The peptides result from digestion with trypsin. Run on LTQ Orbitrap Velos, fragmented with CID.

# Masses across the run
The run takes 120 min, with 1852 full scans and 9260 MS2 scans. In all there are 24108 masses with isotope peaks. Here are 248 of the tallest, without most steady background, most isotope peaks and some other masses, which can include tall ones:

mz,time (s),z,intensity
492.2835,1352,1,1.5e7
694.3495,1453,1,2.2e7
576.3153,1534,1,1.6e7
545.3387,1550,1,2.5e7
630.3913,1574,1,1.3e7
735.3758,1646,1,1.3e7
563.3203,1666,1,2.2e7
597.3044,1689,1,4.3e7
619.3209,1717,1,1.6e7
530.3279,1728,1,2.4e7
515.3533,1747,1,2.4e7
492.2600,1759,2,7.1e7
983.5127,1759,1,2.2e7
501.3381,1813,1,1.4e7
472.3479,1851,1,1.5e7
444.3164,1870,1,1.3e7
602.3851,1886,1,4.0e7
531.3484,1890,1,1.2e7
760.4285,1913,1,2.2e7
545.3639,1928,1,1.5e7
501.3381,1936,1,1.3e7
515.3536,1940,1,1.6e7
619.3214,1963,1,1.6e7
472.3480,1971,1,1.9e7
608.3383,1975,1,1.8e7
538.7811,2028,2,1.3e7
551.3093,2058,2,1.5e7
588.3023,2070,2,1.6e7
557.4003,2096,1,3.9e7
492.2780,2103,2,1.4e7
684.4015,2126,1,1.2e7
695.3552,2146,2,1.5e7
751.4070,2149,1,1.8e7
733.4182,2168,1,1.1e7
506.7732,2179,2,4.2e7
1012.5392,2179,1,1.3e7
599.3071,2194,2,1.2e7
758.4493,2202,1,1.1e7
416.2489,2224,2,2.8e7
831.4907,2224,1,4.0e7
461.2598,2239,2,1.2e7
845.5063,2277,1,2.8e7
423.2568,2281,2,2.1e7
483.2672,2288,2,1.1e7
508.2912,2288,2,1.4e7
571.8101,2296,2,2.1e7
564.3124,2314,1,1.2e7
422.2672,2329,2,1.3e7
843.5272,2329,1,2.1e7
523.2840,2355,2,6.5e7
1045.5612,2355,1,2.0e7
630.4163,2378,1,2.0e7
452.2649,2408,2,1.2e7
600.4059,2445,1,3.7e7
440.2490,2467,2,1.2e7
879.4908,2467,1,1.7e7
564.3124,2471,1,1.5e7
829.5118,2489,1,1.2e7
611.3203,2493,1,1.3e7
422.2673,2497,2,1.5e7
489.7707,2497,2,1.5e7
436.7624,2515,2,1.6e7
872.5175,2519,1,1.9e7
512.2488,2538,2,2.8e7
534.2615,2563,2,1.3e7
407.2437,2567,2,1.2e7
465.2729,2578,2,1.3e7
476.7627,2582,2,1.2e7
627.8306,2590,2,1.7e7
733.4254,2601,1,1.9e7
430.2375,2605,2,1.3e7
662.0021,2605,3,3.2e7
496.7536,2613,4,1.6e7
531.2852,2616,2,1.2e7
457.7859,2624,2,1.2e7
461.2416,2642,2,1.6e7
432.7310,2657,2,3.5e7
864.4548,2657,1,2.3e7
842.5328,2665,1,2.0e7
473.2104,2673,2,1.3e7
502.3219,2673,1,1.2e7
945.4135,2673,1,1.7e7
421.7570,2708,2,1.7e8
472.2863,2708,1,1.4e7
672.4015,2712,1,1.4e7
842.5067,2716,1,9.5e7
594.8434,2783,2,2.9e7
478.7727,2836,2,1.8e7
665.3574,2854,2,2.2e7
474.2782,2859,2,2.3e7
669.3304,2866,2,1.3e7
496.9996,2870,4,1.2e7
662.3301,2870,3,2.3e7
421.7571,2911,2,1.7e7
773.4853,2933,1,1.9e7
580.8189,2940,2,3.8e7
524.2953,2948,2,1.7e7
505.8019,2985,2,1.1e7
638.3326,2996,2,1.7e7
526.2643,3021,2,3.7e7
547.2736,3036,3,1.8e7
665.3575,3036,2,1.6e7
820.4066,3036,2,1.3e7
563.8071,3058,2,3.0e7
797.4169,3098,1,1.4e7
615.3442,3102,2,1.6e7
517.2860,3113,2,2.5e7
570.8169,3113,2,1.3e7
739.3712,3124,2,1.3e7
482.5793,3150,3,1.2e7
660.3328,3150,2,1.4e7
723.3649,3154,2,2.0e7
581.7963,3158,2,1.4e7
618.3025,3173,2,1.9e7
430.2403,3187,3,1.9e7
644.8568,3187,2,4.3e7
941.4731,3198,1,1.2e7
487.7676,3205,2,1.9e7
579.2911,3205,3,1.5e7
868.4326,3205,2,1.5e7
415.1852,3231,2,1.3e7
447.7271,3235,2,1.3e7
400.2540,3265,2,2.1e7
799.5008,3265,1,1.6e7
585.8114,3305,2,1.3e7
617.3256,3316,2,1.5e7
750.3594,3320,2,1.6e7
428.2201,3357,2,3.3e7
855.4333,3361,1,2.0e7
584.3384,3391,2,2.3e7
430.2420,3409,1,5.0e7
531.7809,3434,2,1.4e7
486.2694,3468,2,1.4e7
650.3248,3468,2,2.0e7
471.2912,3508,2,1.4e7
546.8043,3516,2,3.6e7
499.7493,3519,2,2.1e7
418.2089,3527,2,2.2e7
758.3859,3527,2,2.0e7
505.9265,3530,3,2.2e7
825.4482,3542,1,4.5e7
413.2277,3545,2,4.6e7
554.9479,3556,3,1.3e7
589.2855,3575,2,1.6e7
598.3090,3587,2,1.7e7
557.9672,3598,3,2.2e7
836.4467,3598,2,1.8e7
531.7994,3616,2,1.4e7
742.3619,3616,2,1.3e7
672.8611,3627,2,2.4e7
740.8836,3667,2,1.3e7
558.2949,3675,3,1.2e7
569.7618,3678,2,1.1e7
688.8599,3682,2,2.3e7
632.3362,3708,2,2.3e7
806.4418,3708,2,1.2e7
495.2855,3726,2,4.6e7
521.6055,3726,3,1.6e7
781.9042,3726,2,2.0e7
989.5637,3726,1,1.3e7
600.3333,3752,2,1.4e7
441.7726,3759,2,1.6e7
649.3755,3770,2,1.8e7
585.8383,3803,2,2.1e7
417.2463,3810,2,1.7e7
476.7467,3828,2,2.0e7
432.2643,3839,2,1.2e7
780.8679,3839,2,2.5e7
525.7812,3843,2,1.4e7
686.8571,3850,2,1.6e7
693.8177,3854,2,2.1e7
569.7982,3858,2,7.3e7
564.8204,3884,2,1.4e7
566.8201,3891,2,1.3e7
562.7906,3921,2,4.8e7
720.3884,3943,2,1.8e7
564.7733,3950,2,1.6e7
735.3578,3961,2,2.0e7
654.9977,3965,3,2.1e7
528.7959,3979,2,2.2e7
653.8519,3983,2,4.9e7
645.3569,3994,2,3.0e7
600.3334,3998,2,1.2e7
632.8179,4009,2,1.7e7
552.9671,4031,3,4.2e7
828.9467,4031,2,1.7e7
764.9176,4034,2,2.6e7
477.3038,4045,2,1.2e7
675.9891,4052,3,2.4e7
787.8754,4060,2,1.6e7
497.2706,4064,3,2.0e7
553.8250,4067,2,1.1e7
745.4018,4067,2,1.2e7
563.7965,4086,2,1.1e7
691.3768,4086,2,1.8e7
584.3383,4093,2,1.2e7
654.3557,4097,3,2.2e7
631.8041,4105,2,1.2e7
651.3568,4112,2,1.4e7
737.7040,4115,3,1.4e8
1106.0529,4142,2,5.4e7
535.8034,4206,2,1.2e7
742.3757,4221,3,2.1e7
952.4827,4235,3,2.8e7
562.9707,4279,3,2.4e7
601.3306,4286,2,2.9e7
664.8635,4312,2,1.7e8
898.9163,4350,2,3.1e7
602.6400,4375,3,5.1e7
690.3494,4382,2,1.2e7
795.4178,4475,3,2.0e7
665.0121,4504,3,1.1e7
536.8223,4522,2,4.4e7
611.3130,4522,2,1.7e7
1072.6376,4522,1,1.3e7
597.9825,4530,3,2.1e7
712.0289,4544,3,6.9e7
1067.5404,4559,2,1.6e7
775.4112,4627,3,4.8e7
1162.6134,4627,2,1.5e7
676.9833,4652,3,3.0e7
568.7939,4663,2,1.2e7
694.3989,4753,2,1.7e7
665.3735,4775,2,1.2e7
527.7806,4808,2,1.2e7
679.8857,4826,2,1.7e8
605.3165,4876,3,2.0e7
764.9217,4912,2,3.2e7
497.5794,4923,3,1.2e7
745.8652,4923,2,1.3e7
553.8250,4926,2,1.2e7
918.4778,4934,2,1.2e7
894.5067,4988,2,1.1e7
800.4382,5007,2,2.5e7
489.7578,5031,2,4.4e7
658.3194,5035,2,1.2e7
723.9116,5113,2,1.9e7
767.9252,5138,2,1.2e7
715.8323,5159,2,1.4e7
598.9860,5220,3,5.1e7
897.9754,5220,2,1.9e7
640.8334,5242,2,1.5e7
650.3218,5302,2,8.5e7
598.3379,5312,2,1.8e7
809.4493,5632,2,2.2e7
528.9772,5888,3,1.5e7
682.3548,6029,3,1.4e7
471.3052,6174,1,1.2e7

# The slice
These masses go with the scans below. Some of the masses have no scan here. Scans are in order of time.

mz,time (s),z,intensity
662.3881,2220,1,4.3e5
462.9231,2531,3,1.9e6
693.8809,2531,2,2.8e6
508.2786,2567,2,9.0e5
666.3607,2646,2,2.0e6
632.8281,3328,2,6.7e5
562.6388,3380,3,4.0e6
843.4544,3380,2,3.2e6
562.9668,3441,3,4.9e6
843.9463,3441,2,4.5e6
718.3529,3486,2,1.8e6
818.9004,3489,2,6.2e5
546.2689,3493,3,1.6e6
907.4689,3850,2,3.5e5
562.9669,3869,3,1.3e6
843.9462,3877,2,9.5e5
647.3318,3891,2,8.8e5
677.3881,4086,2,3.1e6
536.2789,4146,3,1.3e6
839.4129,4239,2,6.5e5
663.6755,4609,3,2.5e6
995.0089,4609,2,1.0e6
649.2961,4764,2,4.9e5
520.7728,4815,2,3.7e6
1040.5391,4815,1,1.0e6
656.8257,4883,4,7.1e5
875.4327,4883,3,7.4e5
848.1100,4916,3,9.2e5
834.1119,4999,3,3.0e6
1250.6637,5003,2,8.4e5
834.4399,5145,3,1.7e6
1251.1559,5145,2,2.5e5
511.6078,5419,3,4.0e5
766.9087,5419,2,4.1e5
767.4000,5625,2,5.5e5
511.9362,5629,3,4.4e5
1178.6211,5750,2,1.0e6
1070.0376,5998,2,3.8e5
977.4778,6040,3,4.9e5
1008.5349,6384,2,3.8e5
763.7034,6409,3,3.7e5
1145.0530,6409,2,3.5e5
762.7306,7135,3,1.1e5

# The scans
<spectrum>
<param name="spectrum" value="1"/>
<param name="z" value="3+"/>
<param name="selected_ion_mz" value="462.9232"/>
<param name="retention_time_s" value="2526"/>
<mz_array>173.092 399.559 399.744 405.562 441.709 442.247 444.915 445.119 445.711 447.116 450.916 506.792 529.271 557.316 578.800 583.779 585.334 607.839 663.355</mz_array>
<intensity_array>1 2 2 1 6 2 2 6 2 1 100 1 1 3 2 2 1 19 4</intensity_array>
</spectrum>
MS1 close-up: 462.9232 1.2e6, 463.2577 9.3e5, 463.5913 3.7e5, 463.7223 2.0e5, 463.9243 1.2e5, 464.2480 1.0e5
Possible peptides: {"ATTTVDGERIPVK": "90%"}
Fragment matches: {"607.839": "y11^2+", "557.316": "y10^2+", "399.744": "y7^2+", "173.092": "b2", "506.792": "y9^2+", "405.562": "y11^3+"}

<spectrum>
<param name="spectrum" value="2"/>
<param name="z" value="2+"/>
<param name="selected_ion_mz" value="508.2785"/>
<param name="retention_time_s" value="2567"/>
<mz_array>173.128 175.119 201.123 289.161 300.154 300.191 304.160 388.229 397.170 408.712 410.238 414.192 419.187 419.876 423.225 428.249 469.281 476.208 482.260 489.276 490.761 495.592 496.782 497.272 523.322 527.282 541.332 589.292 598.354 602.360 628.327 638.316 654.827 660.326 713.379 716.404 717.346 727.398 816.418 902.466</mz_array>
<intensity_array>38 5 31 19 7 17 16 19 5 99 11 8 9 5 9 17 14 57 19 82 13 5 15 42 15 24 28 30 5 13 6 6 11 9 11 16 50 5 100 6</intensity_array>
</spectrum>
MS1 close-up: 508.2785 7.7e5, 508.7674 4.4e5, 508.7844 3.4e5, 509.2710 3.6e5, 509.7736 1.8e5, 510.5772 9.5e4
Possible peptides: {"LGENITVNR": "99%"}
Fragment matches: {"489.276": "y4", "527.282": "b5", "388.229": "y3", "289.161": "y2", "428.249": "NITV internal", "716.404": "y6", "602.360": "y5", "423.225": "y7^2+", "414.192": "b4", "300.154": "b3", "902.466": "y8", "628.327": "b6", "727.398": "b7", "175.119": "y1", "397.170": "b4-NH3"}

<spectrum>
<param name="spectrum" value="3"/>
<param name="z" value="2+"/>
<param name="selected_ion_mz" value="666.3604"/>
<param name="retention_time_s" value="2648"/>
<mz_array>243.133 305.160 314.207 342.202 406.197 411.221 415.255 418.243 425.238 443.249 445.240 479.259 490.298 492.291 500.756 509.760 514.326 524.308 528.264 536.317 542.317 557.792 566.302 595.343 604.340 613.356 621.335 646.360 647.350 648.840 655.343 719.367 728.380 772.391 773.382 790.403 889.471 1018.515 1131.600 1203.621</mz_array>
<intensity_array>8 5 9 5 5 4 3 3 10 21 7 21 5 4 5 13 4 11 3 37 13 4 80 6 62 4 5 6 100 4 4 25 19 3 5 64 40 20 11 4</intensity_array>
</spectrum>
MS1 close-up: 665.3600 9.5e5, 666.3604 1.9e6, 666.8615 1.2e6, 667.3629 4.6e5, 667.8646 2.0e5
Possible peptides: {"SILEVADNSGAKK": "99%"}
Fragment matches: {"566.302": "y11^2+", "790.403": "y8", "604.340": "y6", "889.471": "y9", "719.367": "y7", "443.249": "b4", "1018.515": "y10", "728.380": "b7", "542.317": "b5", "509.760": "y10^2+", "1131.600": "y11", "524.308": "b5-H2O", "425.238": "b4-H2O", "314.207": "b3", "243.133": "LE internal", "445.240": "y9^2+", "595.343": "b6-H2O", "500.756": "y10-H2O^2+", "342.202": "LEV internal", "490.298": "y5", "773.382": "y8-NH3", "514.326": "a5", "613.356": "b6", "557.792": "y11-NH3^2+", "772.391": "y8-H2O", "415.255": "a4"}

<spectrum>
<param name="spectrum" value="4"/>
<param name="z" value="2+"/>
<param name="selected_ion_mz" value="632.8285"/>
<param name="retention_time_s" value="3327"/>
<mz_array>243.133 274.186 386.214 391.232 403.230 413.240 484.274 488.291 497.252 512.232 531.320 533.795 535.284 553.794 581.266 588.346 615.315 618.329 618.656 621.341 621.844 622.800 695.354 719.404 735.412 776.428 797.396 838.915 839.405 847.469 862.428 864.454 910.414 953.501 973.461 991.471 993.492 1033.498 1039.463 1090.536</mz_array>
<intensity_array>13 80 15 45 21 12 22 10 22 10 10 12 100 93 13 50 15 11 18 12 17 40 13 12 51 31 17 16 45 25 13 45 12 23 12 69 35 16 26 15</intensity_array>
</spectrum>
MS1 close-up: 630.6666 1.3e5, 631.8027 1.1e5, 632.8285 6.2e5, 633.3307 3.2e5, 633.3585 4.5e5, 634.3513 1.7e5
Possible peptides: {"LIQESIDAGYR": "50%", "LIQESLDAGYR": "10%"}
Fragment matches for the leading candidate: {"484.274": "b4", "1090.536": "b10", "581.266": "y5", "910.414": "y8"}

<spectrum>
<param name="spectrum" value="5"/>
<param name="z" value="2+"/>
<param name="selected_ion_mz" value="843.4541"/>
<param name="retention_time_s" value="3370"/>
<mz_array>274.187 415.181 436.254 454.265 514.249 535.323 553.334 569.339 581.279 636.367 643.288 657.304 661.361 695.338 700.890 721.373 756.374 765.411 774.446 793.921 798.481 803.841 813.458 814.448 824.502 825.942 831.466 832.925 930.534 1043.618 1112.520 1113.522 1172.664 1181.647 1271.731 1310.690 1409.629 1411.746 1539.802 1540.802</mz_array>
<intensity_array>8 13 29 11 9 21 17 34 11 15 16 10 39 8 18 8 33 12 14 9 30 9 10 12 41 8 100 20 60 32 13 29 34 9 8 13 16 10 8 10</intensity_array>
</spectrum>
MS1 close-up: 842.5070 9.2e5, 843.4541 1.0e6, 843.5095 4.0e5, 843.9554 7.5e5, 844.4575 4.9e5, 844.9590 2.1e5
Possible peptides: {"VGEEVEIVGIRETQK": "99%"}
Fragment matches: {"831.466": "y7", "930.534": "y8", "661.361": "y5", "1172.664": "y10", "756.374": "b7", "1043.618": "y9", "700.890": "y12^2+", "643.288": "b6", "636.367": "y11^2+", "774.446": "y6", "415.181": "b4", "1310.690": "b12", "765.411": "y13^2+", "814.448": "y7-NH3", "813.458": "y7-H2O", "1540.802": "b14 isotope", "1411.746": "b13", "793.921": "y14^2+", "514.249": "b5", "1181.647": "b11", "1539.802": "b14", "1271.731": "y11"}

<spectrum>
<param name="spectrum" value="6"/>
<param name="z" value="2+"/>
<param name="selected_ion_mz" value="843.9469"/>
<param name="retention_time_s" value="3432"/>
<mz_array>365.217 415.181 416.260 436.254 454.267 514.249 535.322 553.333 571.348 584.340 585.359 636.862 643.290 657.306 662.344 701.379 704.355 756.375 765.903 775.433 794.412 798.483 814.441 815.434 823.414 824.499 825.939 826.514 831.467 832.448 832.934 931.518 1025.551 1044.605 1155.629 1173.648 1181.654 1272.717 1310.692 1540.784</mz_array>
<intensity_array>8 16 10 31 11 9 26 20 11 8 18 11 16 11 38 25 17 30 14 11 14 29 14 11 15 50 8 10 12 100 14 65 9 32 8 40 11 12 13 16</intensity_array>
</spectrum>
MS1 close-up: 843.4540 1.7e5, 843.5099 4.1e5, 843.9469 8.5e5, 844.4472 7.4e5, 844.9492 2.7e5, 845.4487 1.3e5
Compared with scan 5, the neutral mass is about 0.99 Da heavier. Shared peaks include that scan's b4, b5, b6, b7, b11 and b12. Moved by the same mass: scan 5's b14 to 1540.784, y5 to 662.344, y6 to 775.433, y7 to 832.448, y8 to 931.518.
Possible peptides: {"VGEEVEIVGIRETQ[+0.9840]K": "98%"}
Fragment matches: {"832.448": "y7", "931.518": "y8", "1173.648": "y10", "662.344": "y5", "1044.605": "y9", "756.375": "b7", "701.379": "y12^2+", "643.290": "b6", "1540.784": "b14", "415.181": "b4", "794.412": "y14^2+", "765.903": "y13^2+", "814.441": "y7-H2O", "1310.692": "b12", "1272.717": "y11", "636.862": "y11^2+", "1181.654": "b11", "775.433": "y6", "1025.551": "b10", "514.249": "b5", "1155.629": "y10-H2O"}

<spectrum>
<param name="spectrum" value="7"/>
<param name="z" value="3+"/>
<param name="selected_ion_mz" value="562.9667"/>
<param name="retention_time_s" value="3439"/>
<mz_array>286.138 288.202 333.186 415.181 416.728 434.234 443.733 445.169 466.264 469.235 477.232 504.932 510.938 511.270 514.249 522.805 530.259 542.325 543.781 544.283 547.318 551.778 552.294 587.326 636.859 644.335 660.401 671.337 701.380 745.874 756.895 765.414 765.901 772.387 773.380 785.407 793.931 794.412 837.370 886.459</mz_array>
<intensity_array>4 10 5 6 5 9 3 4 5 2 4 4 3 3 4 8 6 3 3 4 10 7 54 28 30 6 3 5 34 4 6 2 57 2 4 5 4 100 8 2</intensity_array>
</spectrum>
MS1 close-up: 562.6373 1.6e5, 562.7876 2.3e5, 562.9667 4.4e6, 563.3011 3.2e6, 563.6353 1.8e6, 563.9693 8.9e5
The same neutral mass as scan 6, at another charge and at about the same time. Shared peaks include that scan's b4, b5, y11^2+, y12^2+, y13^2+ and y14^2+.
Possible peptides: {"VGEEVEIVGIRETQ[+0.9840]K": "90%"}
Fragment matches: {"794.412": "y14^2+", "765.901": "y13^2+", "701.380": "y12^2+", "636.859": "y11^2+", "587.326": "y10^2+", "522.805": "y9^2+", "415.181": "b4", "756.895": "y13-H2O^2+", "644.335": "y5-H2O", "416.728": "y7^2+", "785.407": "y14-H2O^2+", "466.264": "y8^2+", "514.249": "b5", "286.138": "b3", "511.270": "y13^3+ isotope", "510.938": "y13^3+"}

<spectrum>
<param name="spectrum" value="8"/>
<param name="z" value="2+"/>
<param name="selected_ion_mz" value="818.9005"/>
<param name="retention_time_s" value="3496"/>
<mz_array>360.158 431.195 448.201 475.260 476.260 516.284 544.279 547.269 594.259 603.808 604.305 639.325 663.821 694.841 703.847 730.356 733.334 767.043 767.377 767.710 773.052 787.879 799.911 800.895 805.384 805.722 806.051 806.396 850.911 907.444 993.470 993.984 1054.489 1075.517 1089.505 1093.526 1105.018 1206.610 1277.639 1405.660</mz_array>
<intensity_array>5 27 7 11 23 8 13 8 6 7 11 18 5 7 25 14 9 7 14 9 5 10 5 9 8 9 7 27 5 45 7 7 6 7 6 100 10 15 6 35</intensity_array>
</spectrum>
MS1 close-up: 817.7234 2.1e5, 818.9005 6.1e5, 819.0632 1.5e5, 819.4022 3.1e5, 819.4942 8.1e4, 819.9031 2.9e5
Possible peptides: {"MVEAIWTTTEKDGR": "99%"}
Fragment matches: {"1093.526": "y9", "907.444": "y8", "1405.660": "b12", "806.396": "y7", "431.195": "b4", "703.847": "y12^2+", "639.325": "y11^2+", "1206.610": "y10", "730.356": "b6", "544.279": "b5", "475.260": "y4", "604.305": "y5", "547.269": "y9^2+", "516.284": "a5", "694.841": "y12-H2O^2+", "1075.517": "y9-H2O", "603.808": "y10^2+", "1277.639": "y11", "360.158": "b3"}

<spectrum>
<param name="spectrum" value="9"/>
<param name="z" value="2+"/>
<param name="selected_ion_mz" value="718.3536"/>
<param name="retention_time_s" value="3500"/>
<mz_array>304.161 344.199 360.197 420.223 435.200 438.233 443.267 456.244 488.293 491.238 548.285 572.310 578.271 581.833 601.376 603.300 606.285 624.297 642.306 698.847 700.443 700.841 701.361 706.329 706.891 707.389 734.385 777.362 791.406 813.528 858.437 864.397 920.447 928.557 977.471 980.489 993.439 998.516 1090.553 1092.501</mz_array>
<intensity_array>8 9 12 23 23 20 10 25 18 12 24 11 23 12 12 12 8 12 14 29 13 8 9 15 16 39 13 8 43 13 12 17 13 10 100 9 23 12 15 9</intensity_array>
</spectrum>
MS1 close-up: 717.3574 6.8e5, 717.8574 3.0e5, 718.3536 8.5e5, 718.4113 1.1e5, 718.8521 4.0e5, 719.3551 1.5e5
Possible peptides: {"MVLVESAQSMANR": "99%"}
Fragment matches: {"578.271": "y5", "993.439": "y9", "864.397": "y8", "706.329": "y6", "858.437": "b8", "360.197": "y3", "603.300": "y11^2+", "491.238": "y4", "572.310": "b5", "443.267": "b4", "1092.501": "y10", "344.199": "b3", "777.362": "y7"}

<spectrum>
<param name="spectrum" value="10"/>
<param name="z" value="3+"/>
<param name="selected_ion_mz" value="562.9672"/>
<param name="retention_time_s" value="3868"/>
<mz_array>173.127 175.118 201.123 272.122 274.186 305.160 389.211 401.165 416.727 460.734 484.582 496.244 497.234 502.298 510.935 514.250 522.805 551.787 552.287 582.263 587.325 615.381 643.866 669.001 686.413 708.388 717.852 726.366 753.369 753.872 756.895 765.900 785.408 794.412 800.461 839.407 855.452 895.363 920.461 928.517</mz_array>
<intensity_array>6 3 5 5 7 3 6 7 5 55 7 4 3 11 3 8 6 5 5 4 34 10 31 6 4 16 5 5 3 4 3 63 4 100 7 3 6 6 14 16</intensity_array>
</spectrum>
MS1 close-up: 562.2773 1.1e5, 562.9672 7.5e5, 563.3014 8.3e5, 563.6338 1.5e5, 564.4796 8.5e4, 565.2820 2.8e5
The same neutral mass as scan 6, in a different charge state, but 7 min later. Recurring here: scan 6's b5, y13^2+ and y14^2+.
Possible peptides: {"VGEEVEIVGIRETQ[+0.9840]K": "70%"}
Fragment matches: {"794.412": "y14^2+", "765.900": "y13^2+", "587.325": "y10^2+", "514.250": "b5", "522.805": "y9^2+", "416.727": "y7^2+", "496.244": "b5-H2O", "785.408": "y14-H2O^2+", "510.935": "y13^3+", "756.895": "y13-H2O^2+"}

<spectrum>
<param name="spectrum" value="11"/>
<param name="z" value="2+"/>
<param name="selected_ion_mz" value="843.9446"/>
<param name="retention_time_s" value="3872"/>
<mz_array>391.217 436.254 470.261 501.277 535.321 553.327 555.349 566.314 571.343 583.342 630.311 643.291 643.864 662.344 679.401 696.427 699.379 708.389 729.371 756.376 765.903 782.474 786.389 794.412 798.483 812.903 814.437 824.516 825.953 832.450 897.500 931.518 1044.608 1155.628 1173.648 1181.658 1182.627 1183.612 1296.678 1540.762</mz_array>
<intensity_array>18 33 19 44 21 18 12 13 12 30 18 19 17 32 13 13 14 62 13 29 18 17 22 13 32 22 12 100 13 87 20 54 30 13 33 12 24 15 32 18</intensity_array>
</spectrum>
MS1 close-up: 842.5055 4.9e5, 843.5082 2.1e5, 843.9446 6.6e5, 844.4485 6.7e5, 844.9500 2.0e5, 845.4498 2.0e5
The same precursor as scan 6, but 7 min later. Recurring here: that scan's b11, y5, y7, y8, y9, y10, y13^2+ and y14^2+.
Possible peptides: {"VGEEVEIVGIRETQ[+0.9840]K": "95%"}
Fragment matches: {"832.450": "y7", "931.518": "y8", "1173.648": "y10", "662.344": "y5", "1044.608": "y9", "756.376": "b7", "643.291": "b6", "765.903": "y13^2+", "794.412": "y14^2+", "1155.628": "y10-H2O", "814.437": "y7-H2O", "1181.658": "b11"}

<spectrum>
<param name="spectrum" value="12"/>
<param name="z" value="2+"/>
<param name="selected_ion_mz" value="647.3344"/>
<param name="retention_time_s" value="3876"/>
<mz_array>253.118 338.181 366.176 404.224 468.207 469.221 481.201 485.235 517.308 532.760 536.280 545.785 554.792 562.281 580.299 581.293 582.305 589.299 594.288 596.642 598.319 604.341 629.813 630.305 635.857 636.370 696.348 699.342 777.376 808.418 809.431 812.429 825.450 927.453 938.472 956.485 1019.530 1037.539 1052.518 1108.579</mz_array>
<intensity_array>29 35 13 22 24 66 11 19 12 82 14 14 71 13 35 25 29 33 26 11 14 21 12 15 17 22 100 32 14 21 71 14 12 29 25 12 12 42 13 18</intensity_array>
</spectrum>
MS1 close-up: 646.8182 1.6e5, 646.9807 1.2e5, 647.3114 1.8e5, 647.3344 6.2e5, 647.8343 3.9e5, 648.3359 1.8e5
Possible peptides: {"LGANEINIMYR": "99%"}
Fragment matches: {"696.348": "y5", "809.431": "y6", "469.221": "y3", "338.181": "y2", "582.305": "y4", "581.293": "b6-NH3", "938.472": "y7", "468.207": "b5-NH3", "808.418": "b8-NH3", "485.235": "b5", "598.319": "b6", "562.281": "y9^2+", "1052.518": "y8", "825.450": "b8", "956.485": "b9"}

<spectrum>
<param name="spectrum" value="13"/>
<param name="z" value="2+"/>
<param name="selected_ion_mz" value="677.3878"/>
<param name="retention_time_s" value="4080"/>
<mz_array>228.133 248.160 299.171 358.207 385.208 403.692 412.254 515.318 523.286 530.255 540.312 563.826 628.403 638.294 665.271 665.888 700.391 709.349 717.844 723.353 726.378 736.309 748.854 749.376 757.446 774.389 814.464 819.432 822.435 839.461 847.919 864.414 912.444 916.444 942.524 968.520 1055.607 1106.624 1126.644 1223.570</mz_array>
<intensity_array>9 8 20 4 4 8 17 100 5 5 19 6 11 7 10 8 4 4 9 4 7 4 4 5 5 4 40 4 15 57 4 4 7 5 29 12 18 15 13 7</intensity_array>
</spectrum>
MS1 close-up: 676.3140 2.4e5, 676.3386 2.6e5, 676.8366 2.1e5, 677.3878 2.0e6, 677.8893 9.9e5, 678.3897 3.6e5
Possible peptides: {"NLALQGEIPGITK": "99%"}
Fragment matches: {"515.318": "y5", "839.461": "b8", "814.464": "y8", "942.524": "y9", "299.171": "b3", "540.312": "b5", "1055.607": "y10", "412.254": "b4", "822.435": "b8-NH3", "1106.624": "b11", "1126.644": "y11", "628.403": "y6", "228.133": "b2", "248.160": "y2", "726.378": "b7", "563.826": "y11^2+", "757.446": "y7", "523.286": "b5-NH3", "709.349": "b7-NH3"}

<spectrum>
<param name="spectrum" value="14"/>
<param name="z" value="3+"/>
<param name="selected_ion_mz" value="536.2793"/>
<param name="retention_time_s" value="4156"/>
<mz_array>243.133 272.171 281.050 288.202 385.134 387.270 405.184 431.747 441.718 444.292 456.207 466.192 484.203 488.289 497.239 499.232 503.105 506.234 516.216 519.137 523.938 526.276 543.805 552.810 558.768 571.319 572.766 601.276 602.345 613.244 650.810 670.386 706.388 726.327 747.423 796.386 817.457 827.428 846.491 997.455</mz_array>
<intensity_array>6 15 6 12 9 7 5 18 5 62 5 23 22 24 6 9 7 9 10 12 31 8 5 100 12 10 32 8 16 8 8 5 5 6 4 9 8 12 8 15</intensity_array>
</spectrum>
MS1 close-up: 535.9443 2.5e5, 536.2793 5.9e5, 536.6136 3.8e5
Possible peptides: {"EGDTVELRDFGVLR picked at isotope +1": "99%"}
Fragment matches: {"552.810": "y9^2+", "444.292": "y4", "572.766": "b10-H2O^2+", "488.289": "y8^2+", "484.203": "b5-H2O", "431.747": "y7^2+", "602.345": "y10^2+", "997.455": "b9-H2O", "288.202": "y2", "499.232": "b9-H2O^2+", "385.134": "b4-H2O", "650.810": "b12-H2O^2+", "601.276": "b11-H2O^2+", "613.244": "b6-H2O", "387.270": "y3", "243.133": "EL internal", "726.327": "b7-H2O", "543.805": "y9-H2O^2+", "441.718": "b8-H2O^2+", "706.388": "y6"}

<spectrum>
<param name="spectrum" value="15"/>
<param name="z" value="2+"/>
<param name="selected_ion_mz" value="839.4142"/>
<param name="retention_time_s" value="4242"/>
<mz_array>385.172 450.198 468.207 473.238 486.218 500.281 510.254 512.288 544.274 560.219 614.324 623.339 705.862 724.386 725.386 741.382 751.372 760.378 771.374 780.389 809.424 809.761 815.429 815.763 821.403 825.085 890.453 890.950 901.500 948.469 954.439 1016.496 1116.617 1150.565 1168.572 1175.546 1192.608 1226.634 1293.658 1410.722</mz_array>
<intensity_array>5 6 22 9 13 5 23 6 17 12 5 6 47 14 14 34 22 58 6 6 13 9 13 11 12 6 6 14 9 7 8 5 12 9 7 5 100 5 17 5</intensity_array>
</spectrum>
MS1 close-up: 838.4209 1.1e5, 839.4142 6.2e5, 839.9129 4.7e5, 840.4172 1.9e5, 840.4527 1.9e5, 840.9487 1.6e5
Possible peptides: {"TGPETPEEITISFEK": "90%"}
Fragment matches: {"1192.608": "y10", "760.378": "y13^2+", "510.254": "y4", "468.207": "b5-H2O", "751.372": "y13-H2O^2+", "1293.658": "y11", "724.386": "y6", "486.218": "b5", "1150.565": "b11-H2O", "954.439": "b9", "1168.572": "b11", "623.339": "y5", "385.172": "b4"}

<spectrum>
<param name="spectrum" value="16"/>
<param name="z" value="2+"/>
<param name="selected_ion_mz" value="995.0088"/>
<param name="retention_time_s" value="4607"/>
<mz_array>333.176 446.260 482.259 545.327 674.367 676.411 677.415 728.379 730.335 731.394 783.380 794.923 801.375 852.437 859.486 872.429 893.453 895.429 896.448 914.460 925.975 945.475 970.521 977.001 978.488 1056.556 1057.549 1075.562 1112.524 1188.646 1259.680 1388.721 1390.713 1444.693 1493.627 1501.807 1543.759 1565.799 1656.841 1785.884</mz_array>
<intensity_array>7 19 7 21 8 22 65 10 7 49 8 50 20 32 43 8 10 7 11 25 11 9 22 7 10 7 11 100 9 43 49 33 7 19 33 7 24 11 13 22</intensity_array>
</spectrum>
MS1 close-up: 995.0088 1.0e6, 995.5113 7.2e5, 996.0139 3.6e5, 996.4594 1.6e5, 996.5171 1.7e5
Possible peptides: {"VWDSLEALSEKGEVLEGK": "99%"}
Fragment matches: {"1075.562": "y10", "794.923": "y15^2+", "1259.680": "y12", "731.394": "y7", "859.486": "y8", "1188.646": "y11", "1388.721": "y13", "852.437": "y16^2+", "914.460": "b8", "1543.759": "b14", "970.521": "y9-H2O", "1785.884": "b16", "545.327": "y5", "801.375": "b7", "446.260": "y4", "1444.693": "b13", "1656.841": "b15", "1057.549": "y10-H2O", "896.448": "b8-H2O", "893.453": "b16^2+", "945.475": "y17^2+", "1112.524": "b10-H2O", "674.367": "y6", "1501.807": "y14", "730.335": "b6", "333.176": "y3"}

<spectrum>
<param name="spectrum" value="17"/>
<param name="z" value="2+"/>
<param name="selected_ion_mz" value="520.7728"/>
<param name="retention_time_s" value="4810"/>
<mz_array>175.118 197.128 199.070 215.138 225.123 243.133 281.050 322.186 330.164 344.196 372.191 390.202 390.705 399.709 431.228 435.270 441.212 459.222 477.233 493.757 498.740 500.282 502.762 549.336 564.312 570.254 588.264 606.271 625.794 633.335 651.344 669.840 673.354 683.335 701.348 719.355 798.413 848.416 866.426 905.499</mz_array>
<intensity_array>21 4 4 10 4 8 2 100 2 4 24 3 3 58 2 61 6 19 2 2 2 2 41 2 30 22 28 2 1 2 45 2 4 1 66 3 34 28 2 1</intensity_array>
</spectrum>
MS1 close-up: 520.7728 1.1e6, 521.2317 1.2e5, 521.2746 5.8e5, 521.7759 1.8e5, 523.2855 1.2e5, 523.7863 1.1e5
Possible peptides: {"EIFSEIFR": "99%"}
Fragment matches: {"322.186": "y2", "701.348": "b6-H2O", "435.270": "y3", "399.709": "y6^2+", "651.344": "y5", "798.413": "y6", "564.312": "y4", "848.416": "b7-H2O", "588.264": "b5-H2O", "372.191": "b3-H2O", "175.118": "y1", "459.222": "b4-H2O", "215.138": "a2", "243.133": "b2", "225.123": "b2-H2O", "390.705": "y6-H2O^2+", "390.202": "b3", "719.355": "b6", "633.335": "y5-H2O", "606.271": "b5", "477.233": "b4", "866.426": "b7", "330.164": "SEI internal"}

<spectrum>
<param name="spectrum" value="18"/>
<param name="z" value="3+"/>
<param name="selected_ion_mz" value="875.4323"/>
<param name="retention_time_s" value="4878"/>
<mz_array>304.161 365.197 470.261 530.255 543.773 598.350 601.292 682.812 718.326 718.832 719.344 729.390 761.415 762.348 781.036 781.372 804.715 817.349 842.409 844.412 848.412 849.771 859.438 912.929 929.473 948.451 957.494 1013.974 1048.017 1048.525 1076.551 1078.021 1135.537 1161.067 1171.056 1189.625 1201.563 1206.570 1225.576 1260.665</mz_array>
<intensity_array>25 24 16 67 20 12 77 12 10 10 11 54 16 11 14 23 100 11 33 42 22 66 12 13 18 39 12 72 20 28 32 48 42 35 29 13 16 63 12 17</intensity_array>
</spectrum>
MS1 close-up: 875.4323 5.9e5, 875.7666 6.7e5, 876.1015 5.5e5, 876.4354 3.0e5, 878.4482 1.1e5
Possible peptides: {"VLAAN[+0.9840]KMAEFLAYDQ[+0.9840]IDKAPEER": "99%"}
Fragment matches: {"804.715": "y21^3+", "601.292": "y5", "1013.974": "y17^2+", "530.255": "y4", "1206.570": "y21^2+", "729.390": "b7", "1078.021": "y18^2+", "1135.537": "y19^2+", "844.412": "y7", "948.451": "b17^2+", "1161.067": "b21^2+", "842.409": "y22^3+", "1076.551": "b10", "1171.056": "y20^2+", "1048.525": "b19^2+ isotope", "304.161": "y2", "365.197": "b7^2+", "781.372": "y20^3+ isotope", "848.412": "y14^2+", "1048.017": "b19^2+", "543.773": "y9^2+", "929.473": "b9", "1260.665": "b12", "470.261": "b5", "1201.563": "y10", "781.036": "y20^3+", "912.929": "y15^2+", "1189.625": "b11", "957.494": "y8", "598.350": "b6", "1225.576": "b22^2+", "682.812": "y11^2+", "718.832": "y12^2+ isotope", "718.326": "y12^2+"}

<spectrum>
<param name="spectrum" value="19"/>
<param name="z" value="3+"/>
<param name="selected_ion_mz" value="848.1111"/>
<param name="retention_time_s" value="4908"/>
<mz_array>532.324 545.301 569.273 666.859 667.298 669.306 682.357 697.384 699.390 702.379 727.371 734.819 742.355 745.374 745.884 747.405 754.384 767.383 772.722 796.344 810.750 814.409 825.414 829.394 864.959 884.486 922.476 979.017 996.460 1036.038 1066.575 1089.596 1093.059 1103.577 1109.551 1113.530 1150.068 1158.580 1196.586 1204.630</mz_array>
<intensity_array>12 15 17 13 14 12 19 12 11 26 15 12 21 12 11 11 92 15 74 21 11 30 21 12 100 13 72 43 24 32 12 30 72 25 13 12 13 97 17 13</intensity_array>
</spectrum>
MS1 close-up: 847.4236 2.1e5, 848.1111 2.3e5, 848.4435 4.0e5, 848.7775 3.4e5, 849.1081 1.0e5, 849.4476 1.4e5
Possible peptides: {"LLMNNLDPEVAKDPENLIVYGGK": "90%"}
Fragment matches: {"864.959": "y16^2+", "1158.580": "y21^2+", "772.722": "y21^3+", "1093.059": "y20^2+", "922.476": "y17^2+", "979.017": "y18^2+", "1036.038": "y19^2+", "1089.596": "y10", "814.409": "b7", "702.379": "y13^2+", "682.357": "b6-NH3", "569.273": "b5-NH3", "545.301": "y10^2+", "727.371": "b13^2+", "767.383": "b14-NH3^2+", "666.859": "y12^2+", "1150.068": "y21-NH3^2+", "1204.630": "y11", "699.390": "b6"}

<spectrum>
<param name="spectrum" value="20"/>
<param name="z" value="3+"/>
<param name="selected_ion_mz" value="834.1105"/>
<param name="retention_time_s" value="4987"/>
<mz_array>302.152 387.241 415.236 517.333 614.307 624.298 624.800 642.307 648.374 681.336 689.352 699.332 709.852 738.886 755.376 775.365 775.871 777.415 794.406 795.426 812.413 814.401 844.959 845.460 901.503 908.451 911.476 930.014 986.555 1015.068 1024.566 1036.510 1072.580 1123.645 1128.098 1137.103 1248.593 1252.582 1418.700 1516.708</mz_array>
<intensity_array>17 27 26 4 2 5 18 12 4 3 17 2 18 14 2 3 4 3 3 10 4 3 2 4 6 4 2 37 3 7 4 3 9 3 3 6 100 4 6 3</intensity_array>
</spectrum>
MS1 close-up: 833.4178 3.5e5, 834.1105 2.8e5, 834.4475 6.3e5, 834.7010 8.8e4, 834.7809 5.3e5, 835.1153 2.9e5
Possible peptides: {"GGIEDGIGIVLVPTQNVTEFKEGK": "90%"}
Fragment matches: {"930.014": "y17^2+", "689.352": "y12^2+", "738.886": "y13^2+", "642.307": "b7", "795.426": "y14^2+", "1072.580": "y20^2+", "1015.068": "y19^2+", "1137.103": "y21^2+", "901.503": "y16^2+", "624.298": "b7-H2O", "812.413": "b9", "845.460": "y15^2+ isotope", "1024.566": "b11", "986.555": "y18^2+", "1128.098": "y21-H2O^2+", "794.406": "b9-H2O", "844.959": "y15^2+", "699.332": "b8", "911.476": "b10"}

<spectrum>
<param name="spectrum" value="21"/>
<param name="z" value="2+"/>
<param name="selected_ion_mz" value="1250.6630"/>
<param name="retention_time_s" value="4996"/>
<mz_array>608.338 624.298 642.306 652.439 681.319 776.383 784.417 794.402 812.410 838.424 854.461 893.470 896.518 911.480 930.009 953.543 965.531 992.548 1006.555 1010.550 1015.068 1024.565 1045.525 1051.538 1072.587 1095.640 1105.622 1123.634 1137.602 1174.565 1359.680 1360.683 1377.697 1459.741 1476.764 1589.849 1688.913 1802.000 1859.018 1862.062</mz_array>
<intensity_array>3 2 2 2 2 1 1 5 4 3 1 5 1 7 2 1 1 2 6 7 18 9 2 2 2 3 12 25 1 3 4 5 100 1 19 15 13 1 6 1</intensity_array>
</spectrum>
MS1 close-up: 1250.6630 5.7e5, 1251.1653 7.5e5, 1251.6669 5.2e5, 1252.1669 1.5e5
The same neutral mass as scan 20, at another charge and at about the same time. The peaks in common include scan 20's b7, b9, b10, b11, y17^2+, y19^2+ and y20^2+.
Possible peptides: {"GGIEDGIGIVLVPTQNVTEFKEGK": "90%"}
Fragment matches: {"1377.697": "y12", "1123.634": "b12", "1476.764": "y13", "1015.068": "y19^2+", "1589.849": "y14", "1688.913": "y15", "1105.622": "b12-H2O", "1024.565": "b11", "911.480": "b10", "1006.555": "b11-H2O", "1859.018": "y17", "1360.683": "y12-H2O isotope", "893.470": "b10-H2O", "794.402": "b9-H2O", "1359.680": "y12-H2O", "812.410": "b9", "838.424": "y7", "1095.640": "a12", "608.338": "y5", "930.009": "y17^2+", "642.306": "b7", "1051.538": "y9", "624.298": "b7-H2O", "1072.587": "y20^2+", "681.319": "b8-H2O", "784.417": "a9", "1459.741": "y13-NH3", "1802.000": "y16"}

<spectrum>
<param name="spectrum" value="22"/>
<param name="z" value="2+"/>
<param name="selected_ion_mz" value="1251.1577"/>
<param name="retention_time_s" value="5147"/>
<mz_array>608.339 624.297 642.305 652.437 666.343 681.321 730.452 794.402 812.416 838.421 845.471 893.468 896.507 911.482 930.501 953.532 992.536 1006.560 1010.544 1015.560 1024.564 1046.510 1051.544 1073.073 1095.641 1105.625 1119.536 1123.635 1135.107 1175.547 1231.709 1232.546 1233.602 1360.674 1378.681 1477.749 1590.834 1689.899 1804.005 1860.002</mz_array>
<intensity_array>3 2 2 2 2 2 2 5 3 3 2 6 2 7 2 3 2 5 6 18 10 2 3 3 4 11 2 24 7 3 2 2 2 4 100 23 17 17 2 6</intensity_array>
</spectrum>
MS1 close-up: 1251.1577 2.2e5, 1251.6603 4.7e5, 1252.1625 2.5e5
Compared with scan 21, the neutral mass is about 0.99 Da heavier. Recurring here: scan 21's b7, b9, b10, b11, b12, y5, y7 and y9. Shifted by that mass: that scan's y12 to 1378.681, y13 to 1477.749, y14 to 1590.834, y15 to 1689.899, y17 to 1860.002.
Possible peptides: {"GGIEDGIGIVLVPTQ[+0.9840]NVTEFKEGK": "85%"}
Fragment matches: {"1378.681": "y12", "1123.635": "b12", "1477.749": "y13", "1015.560": "y19^2+", "1590.834": "y14", "1689.899": "y15", "1105.625": "b12-H2O", "1024.564": "b11", "911.482": "b10", "893.468": "b10-H2O", "1860.002": "y17", "794.402": "b9-H2O", "1006.560": "b11-H2O", "1360.674": "y12-H2O", "1095.641": "a12", "812.416": "b9", "1051.544": "y9", "838.421": "y7", "608.339": "y5", "1073.073": "y20^2+", "624.297": "b7-H2O", "642.305": "b7", "930.501": "y17^2+", "681.321": "b8-H2O"}

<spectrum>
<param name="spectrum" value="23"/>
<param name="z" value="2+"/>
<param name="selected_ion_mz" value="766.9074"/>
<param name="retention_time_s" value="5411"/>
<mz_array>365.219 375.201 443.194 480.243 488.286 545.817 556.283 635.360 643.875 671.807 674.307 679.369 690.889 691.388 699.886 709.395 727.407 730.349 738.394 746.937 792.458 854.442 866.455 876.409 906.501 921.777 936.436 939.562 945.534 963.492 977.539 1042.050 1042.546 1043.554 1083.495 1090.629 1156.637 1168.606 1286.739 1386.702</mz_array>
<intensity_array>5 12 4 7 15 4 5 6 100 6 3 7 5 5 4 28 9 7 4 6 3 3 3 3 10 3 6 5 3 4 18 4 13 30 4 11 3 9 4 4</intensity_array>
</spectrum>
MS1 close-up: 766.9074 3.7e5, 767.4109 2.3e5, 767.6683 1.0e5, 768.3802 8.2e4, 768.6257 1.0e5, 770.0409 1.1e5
Possible peptides: {"DMPVLANIAKDFAK": "99%"}
Fragment matches: {"643.875": "y12^2+", "709.395": "y13^2+", "977.539": "y9", "1090.629": "y10", "906.501": "y8", "1168.606": "b11", "480.243": "y4", "679.369": "y6", "635.360": "y12-NH3^2+", "556.283": "b5", "365.219": "y3", "1286.739": "y12", "443.194": "b4", "1386.702": "b13", "545.817": "y10^2+", "792.458": "y7", "854.442": "b8"}

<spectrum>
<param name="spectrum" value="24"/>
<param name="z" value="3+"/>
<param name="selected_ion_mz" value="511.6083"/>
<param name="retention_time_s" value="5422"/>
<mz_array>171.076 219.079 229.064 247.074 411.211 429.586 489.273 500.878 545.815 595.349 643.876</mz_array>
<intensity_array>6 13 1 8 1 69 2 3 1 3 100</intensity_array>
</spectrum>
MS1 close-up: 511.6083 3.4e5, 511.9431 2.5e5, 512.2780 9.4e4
Possible peptides: {"DMPVLANIAKDFAK": "90%"}
Fragment matches: {"643.876": "y12^2+", "429.586": "y12^3+", "219.079": "a2", "247.074": "b2", "595.349": "y11^2+", "489.273": "y9^2+", "545.815": "y10^2+", "229.064": "b2-H2O"}

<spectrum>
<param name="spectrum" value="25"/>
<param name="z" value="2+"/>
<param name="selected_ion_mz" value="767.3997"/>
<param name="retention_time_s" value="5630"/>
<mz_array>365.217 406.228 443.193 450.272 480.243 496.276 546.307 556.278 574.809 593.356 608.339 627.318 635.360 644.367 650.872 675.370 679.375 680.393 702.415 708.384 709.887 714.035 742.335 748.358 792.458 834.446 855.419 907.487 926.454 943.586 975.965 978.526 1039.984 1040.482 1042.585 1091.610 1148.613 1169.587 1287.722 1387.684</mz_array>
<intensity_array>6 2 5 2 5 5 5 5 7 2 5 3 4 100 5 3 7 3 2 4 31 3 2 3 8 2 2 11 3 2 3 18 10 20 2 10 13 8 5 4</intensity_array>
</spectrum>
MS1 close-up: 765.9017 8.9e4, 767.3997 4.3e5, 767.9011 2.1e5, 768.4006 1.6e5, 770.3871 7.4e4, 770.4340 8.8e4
Against scan 23, this peptide measures about 0.98 Da heavier. Shared peaks include that scan's b4, b5, y3, y4, y6 and y7. Shifted by that mass: that scan's b8 to 855.419, b11 to 1169.587, b13 to 1387.684, y8 to 907.487, y9 to 978.526.
Possible peptides: {"DMPVLAN[+0.9840]IAKDFAK": "99%"}
Fragment matches: {"644.367": "y12^2+", "709.887": "y13^2+", "978.526": "y9", "907.487": "y8", "1091.610": "y10", "1169.587": "b11", "792.458": "y7", "679.375": "y6", "365.217": "y3", "480.243": "y4", "443.193": "b4", "546.307": "y10^2+", "1287.722": "y12", "496.276": "PVLAN[+0.9840] internal", "556.278": "b5", "608.339": "y5", "1387.684": "b13", "635.360": "y12-H2O^2+", "627.318": "b6", "926.454": "b9", "855.419": "b8", "742.335": "b7"}

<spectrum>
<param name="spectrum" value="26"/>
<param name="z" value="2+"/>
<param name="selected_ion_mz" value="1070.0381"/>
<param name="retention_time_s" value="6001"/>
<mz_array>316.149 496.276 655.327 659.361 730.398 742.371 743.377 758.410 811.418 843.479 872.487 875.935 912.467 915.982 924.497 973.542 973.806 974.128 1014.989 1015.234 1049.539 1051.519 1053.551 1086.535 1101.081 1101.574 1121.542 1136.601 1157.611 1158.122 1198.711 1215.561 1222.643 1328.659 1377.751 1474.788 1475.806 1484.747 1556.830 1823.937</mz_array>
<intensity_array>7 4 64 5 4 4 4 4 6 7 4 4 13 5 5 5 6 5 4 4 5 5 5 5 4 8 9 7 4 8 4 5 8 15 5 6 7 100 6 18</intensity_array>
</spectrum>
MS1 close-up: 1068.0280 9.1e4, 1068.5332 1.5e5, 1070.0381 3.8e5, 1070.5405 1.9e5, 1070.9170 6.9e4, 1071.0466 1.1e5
Possible peptides: {"ARPFDLEAWEIGVPEIPEA": "90%"}
Fragment matches: {"1484.747": "b13", "655.327": "y6", "1823.937": "b16", "1328.659": "b11", "912.467": "b16^2+", "316.149": "y3", "811.418": "y8", "924.497": "y9", "1086.535": "b9", "1053.551": "y10"}

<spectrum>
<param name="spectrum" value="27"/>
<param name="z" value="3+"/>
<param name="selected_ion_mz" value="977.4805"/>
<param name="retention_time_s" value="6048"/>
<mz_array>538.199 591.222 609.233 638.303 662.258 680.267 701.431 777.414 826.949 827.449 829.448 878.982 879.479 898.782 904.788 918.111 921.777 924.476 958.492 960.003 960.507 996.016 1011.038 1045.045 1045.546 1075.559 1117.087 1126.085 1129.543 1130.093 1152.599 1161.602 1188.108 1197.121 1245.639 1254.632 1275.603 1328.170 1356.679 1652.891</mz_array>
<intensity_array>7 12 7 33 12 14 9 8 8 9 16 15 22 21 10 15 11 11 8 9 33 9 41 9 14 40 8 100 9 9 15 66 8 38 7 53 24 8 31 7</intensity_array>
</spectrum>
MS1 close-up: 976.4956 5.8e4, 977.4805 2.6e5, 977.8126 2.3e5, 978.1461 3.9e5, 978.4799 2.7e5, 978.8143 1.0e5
Possible peptides: {"SMGFDAATETYVDMIQAGIIDPTKVTR": "90%"}
Fragment matches: {"1126.085": "y20^2+", "1161.602": "y21^2+", "1254.632": "y23^2+", "1011.038": "y18^2+", "1075.559": "y19^2+", "1197.121": "y22^2+", "960.507": "y17^2+", "1356.679": "y25^2+", "879.479": "y16^2+ isotope", "829.448": "y15^2+", "1152.599": "y21-H2O^2+", "878.982": "y16^2+", "680.267": "b7", "662.258": "b7-H2O", "591.222": "b6-H2O", "904.788": "y25^3+", "701.431": "y6", "1188.108": "y22-H2O^2+", "1117.087": "y20-H2O^2+", "1328.170": "y24^2+", "1245.639": "y23-H2O^2+", "609.233": "b6", "538.199": "b5"}

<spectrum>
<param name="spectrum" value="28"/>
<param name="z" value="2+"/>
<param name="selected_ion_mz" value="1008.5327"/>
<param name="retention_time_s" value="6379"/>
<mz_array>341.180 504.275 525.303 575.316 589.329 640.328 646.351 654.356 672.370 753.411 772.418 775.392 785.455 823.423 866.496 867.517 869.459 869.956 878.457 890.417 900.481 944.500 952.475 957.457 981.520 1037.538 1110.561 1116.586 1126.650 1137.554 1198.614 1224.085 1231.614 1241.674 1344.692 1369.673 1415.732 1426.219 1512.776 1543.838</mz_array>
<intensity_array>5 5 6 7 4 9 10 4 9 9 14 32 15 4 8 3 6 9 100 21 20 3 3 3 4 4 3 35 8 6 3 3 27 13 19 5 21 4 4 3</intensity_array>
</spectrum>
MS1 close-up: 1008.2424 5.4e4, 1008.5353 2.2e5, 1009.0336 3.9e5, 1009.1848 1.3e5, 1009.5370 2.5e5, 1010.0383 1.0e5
Possible peptides: no confident match

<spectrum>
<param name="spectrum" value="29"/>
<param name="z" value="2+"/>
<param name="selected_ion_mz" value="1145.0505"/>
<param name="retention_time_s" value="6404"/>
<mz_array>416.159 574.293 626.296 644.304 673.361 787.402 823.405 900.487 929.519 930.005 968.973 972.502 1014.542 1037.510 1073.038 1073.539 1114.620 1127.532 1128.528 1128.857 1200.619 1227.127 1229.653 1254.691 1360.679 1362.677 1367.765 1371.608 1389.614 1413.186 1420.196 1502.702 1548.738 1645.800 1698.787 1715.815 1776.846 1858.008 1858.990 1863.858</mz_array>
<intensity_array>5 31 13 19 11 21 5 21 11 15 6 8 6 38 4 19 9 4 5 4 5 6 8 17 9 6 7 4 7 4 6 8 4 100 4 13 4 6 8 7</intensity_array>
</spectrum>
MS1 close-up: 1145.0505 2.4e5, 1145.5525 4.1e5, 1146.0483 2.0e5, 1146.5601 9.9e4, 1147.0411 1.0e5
Possible peptides: {"SGAPISMPGMMDTILNVGLNDR": "99%"}
Fragment matches: {"1645.800": "y15", "1037.510": "y19^2+", "574.293": "y5", "900.487": "y8", "787.402": "y7", "644.304": "b7", "626.296": "b7-H2O", "1715.815": "b17", "673.361": "y6", "1360.679": "y12", "1114.620": "y10", "1229.653": "y11", "1502.702": "b15", "1863.858": "y17", "1389.614": "b14", "823.405": "y15^2+", "1776.846": "y16", "1371.608": "b14-H2O", "1073.038": "y20^2+", "1548.738": "y14", "1698.787": "b17-NH3"}

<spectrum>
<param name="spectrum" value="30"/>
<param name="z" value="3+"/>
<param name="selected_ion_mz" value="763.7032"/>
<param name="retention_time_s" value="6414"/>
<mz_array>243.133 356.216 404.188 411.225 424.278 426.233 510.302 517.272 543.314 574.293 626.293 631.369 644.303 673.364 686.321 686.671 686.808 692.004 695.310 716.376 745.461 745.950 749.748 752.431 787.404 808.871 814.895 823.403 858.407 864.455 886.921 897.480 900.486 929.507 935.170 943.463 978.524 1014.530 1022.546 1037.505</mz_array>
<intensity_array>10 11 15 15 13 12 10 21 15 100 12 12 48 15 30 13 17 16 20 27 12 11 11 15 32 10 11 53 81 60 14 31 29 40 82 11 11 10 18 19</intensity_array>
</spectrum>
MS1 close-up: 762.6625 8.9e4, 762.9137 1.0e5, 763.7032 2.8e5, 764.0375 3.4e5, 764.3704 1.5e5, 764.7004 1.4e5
The same neutral mass as scan 29, in a different charge state and at about the same time. Shared peaks include scan 29's b7, y5, y6, y7, y8, y15^2+ and y19^2+.
Possible peptides: {"SGAPISMPGMMDTILNVGLNDR": "90%"}
Fragment matches: {"574.293": "y5", "823.403": "y15^2+", "644.303": "b7", "787.404": "y7", "900.486": "y8", "517.272": "y4", "1037.505": "y19^2+", "692.004": "y19^3+", "404.188": "y3", "673.364": "y6", "426.233": "b5", "626.293": "b7-H2O", "814.895": "y15-NH3^2+"}

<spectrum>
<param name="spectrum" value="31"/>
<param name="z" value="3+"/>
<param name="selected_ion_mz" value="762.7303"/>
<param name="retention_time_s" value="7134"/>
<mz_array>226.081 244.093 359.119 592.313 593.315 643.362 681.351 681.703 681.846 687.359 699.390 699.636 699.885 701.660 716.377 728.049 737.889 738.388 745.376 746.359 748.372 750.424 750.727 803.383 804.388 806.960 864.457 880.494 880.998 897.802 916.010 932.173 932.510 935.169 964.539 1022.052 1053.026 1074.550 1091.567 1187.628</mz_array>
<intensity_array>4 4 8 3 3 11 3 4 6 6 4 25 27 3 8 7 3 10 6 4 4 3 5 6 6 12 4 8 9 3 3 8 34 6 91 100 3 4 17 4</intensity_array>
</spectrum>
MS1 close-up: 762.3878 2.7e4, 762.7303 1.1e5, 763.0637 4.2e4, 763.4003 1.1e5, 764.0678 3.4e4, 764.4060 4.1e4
Possible peptides: {"NEDPAFIEDLIVAALN[+0.9840]DGLKK": "65%"}
Fragment matches: {"1022.052": "y19^2+", "964.539": "y18^2+", "806.960": "y15^2+", "643.362": "y18^3+", "880.998": "y16^2+ isotope", "359.119": "b3", "880.494": "y16^2+", "681.703": "y19^3+", "226.081": "b2-H2O", "244.093": "b2", "916.010": "y17^2+", "750.424": "y14^2+"}

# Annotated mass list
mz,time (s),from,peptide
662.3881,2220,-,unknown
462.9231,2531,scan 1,ATTTVDGERIPVK
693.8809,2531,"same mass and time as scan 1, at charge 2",ATTTVDGERIPVK
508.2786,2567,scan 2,LGENITVNR
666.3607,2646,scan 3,SILEVADNSGAKK
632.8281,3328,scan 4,LIQESIDAGYR (only a guess)
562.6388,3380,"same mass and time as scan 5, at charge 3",VGEEVEIVGIRETQK
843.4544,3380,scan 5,VGEEVEIVGIRETQK
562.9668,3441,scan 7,VGEEVEIVGIRETQ[+0.9840]K
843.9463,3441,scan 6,VGEEVEIVGIRETQ[+0.9840]K
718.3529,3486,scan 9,MVLVESAQSMANR
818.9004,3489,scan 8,MVEAIWTTTEKDGR
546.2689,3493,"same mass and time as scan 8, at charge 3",MVEAIWTTTEKDGR
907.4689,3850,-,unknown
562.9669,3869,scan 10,VGEEVEIVGIRETQ[+0.9840]K (uncertain)
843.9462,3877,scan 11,VGEEVEIVGIRETQ[+0.9840]K
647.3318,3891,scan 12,LGANEINIMYR
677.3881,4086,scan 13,NLALQGEIPGITK
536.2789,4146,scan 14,EGDTVELRDFGVLR picked at isotope +1
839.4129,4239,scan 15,TGPETPEEITISFEK
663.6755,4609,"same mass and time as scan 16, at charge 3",VWDSLEALSEKGEVLEGK
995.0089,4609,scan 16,VWDSLEALSEKGEVLEGK
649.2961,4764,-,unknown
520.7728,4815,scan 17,EIFSEIFR
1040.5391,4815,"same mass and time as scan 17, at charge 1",EIFSEIFR
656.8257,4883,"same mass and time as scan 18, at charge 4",VLAAN[+0.9840]KMAEFLAYDQ[+0.9840]IDKAPEER
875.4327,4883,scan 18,VLAAN[+0.9840]KMAEFLAYDQ[+0.9840]IDKAPEER
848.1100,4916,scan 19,LLMNNLDPEVAKDPENLIVYGGK
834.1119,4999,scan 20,GGIEDGIGIVLVPTQNVTEFKEGK
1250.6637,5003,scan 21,GGIEDGIGIVLVPTQNVTEFKEGK
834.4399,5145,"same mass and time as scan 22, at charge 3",GGIEDGIGIVLVPTQ[+0.9840]NVTEFKEGK
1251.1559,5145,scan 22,GGIEDGIGIVLVPTQ[+0.9840]NVTEFKEGK
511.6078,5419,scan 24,DMPVLANIAKDFAK
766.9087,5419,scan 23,DMPVLANIAKDFAK
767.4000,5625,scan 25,DMPVLAN[+0.9840]IAKDFAK
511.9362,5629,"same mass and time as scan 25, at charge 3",DMPVLAN[+0.9840]IAKDFAK
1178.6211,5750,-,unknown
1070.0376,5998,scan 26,ARPFDLEAWEIGVPEIPEA
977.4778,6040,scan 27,SMGFDAATETYVDMIQAGIIDPTKVTR
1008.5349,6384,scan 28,unknown
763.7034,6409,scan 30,SGAPISMPGMMDTILNVGLNDR
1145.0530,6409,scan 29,SGAPISMPGMMDTILNVGLNDR
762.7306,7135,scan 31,NEDPAFIEDLIVAALN[+0.9840]DGLKK (uncertain)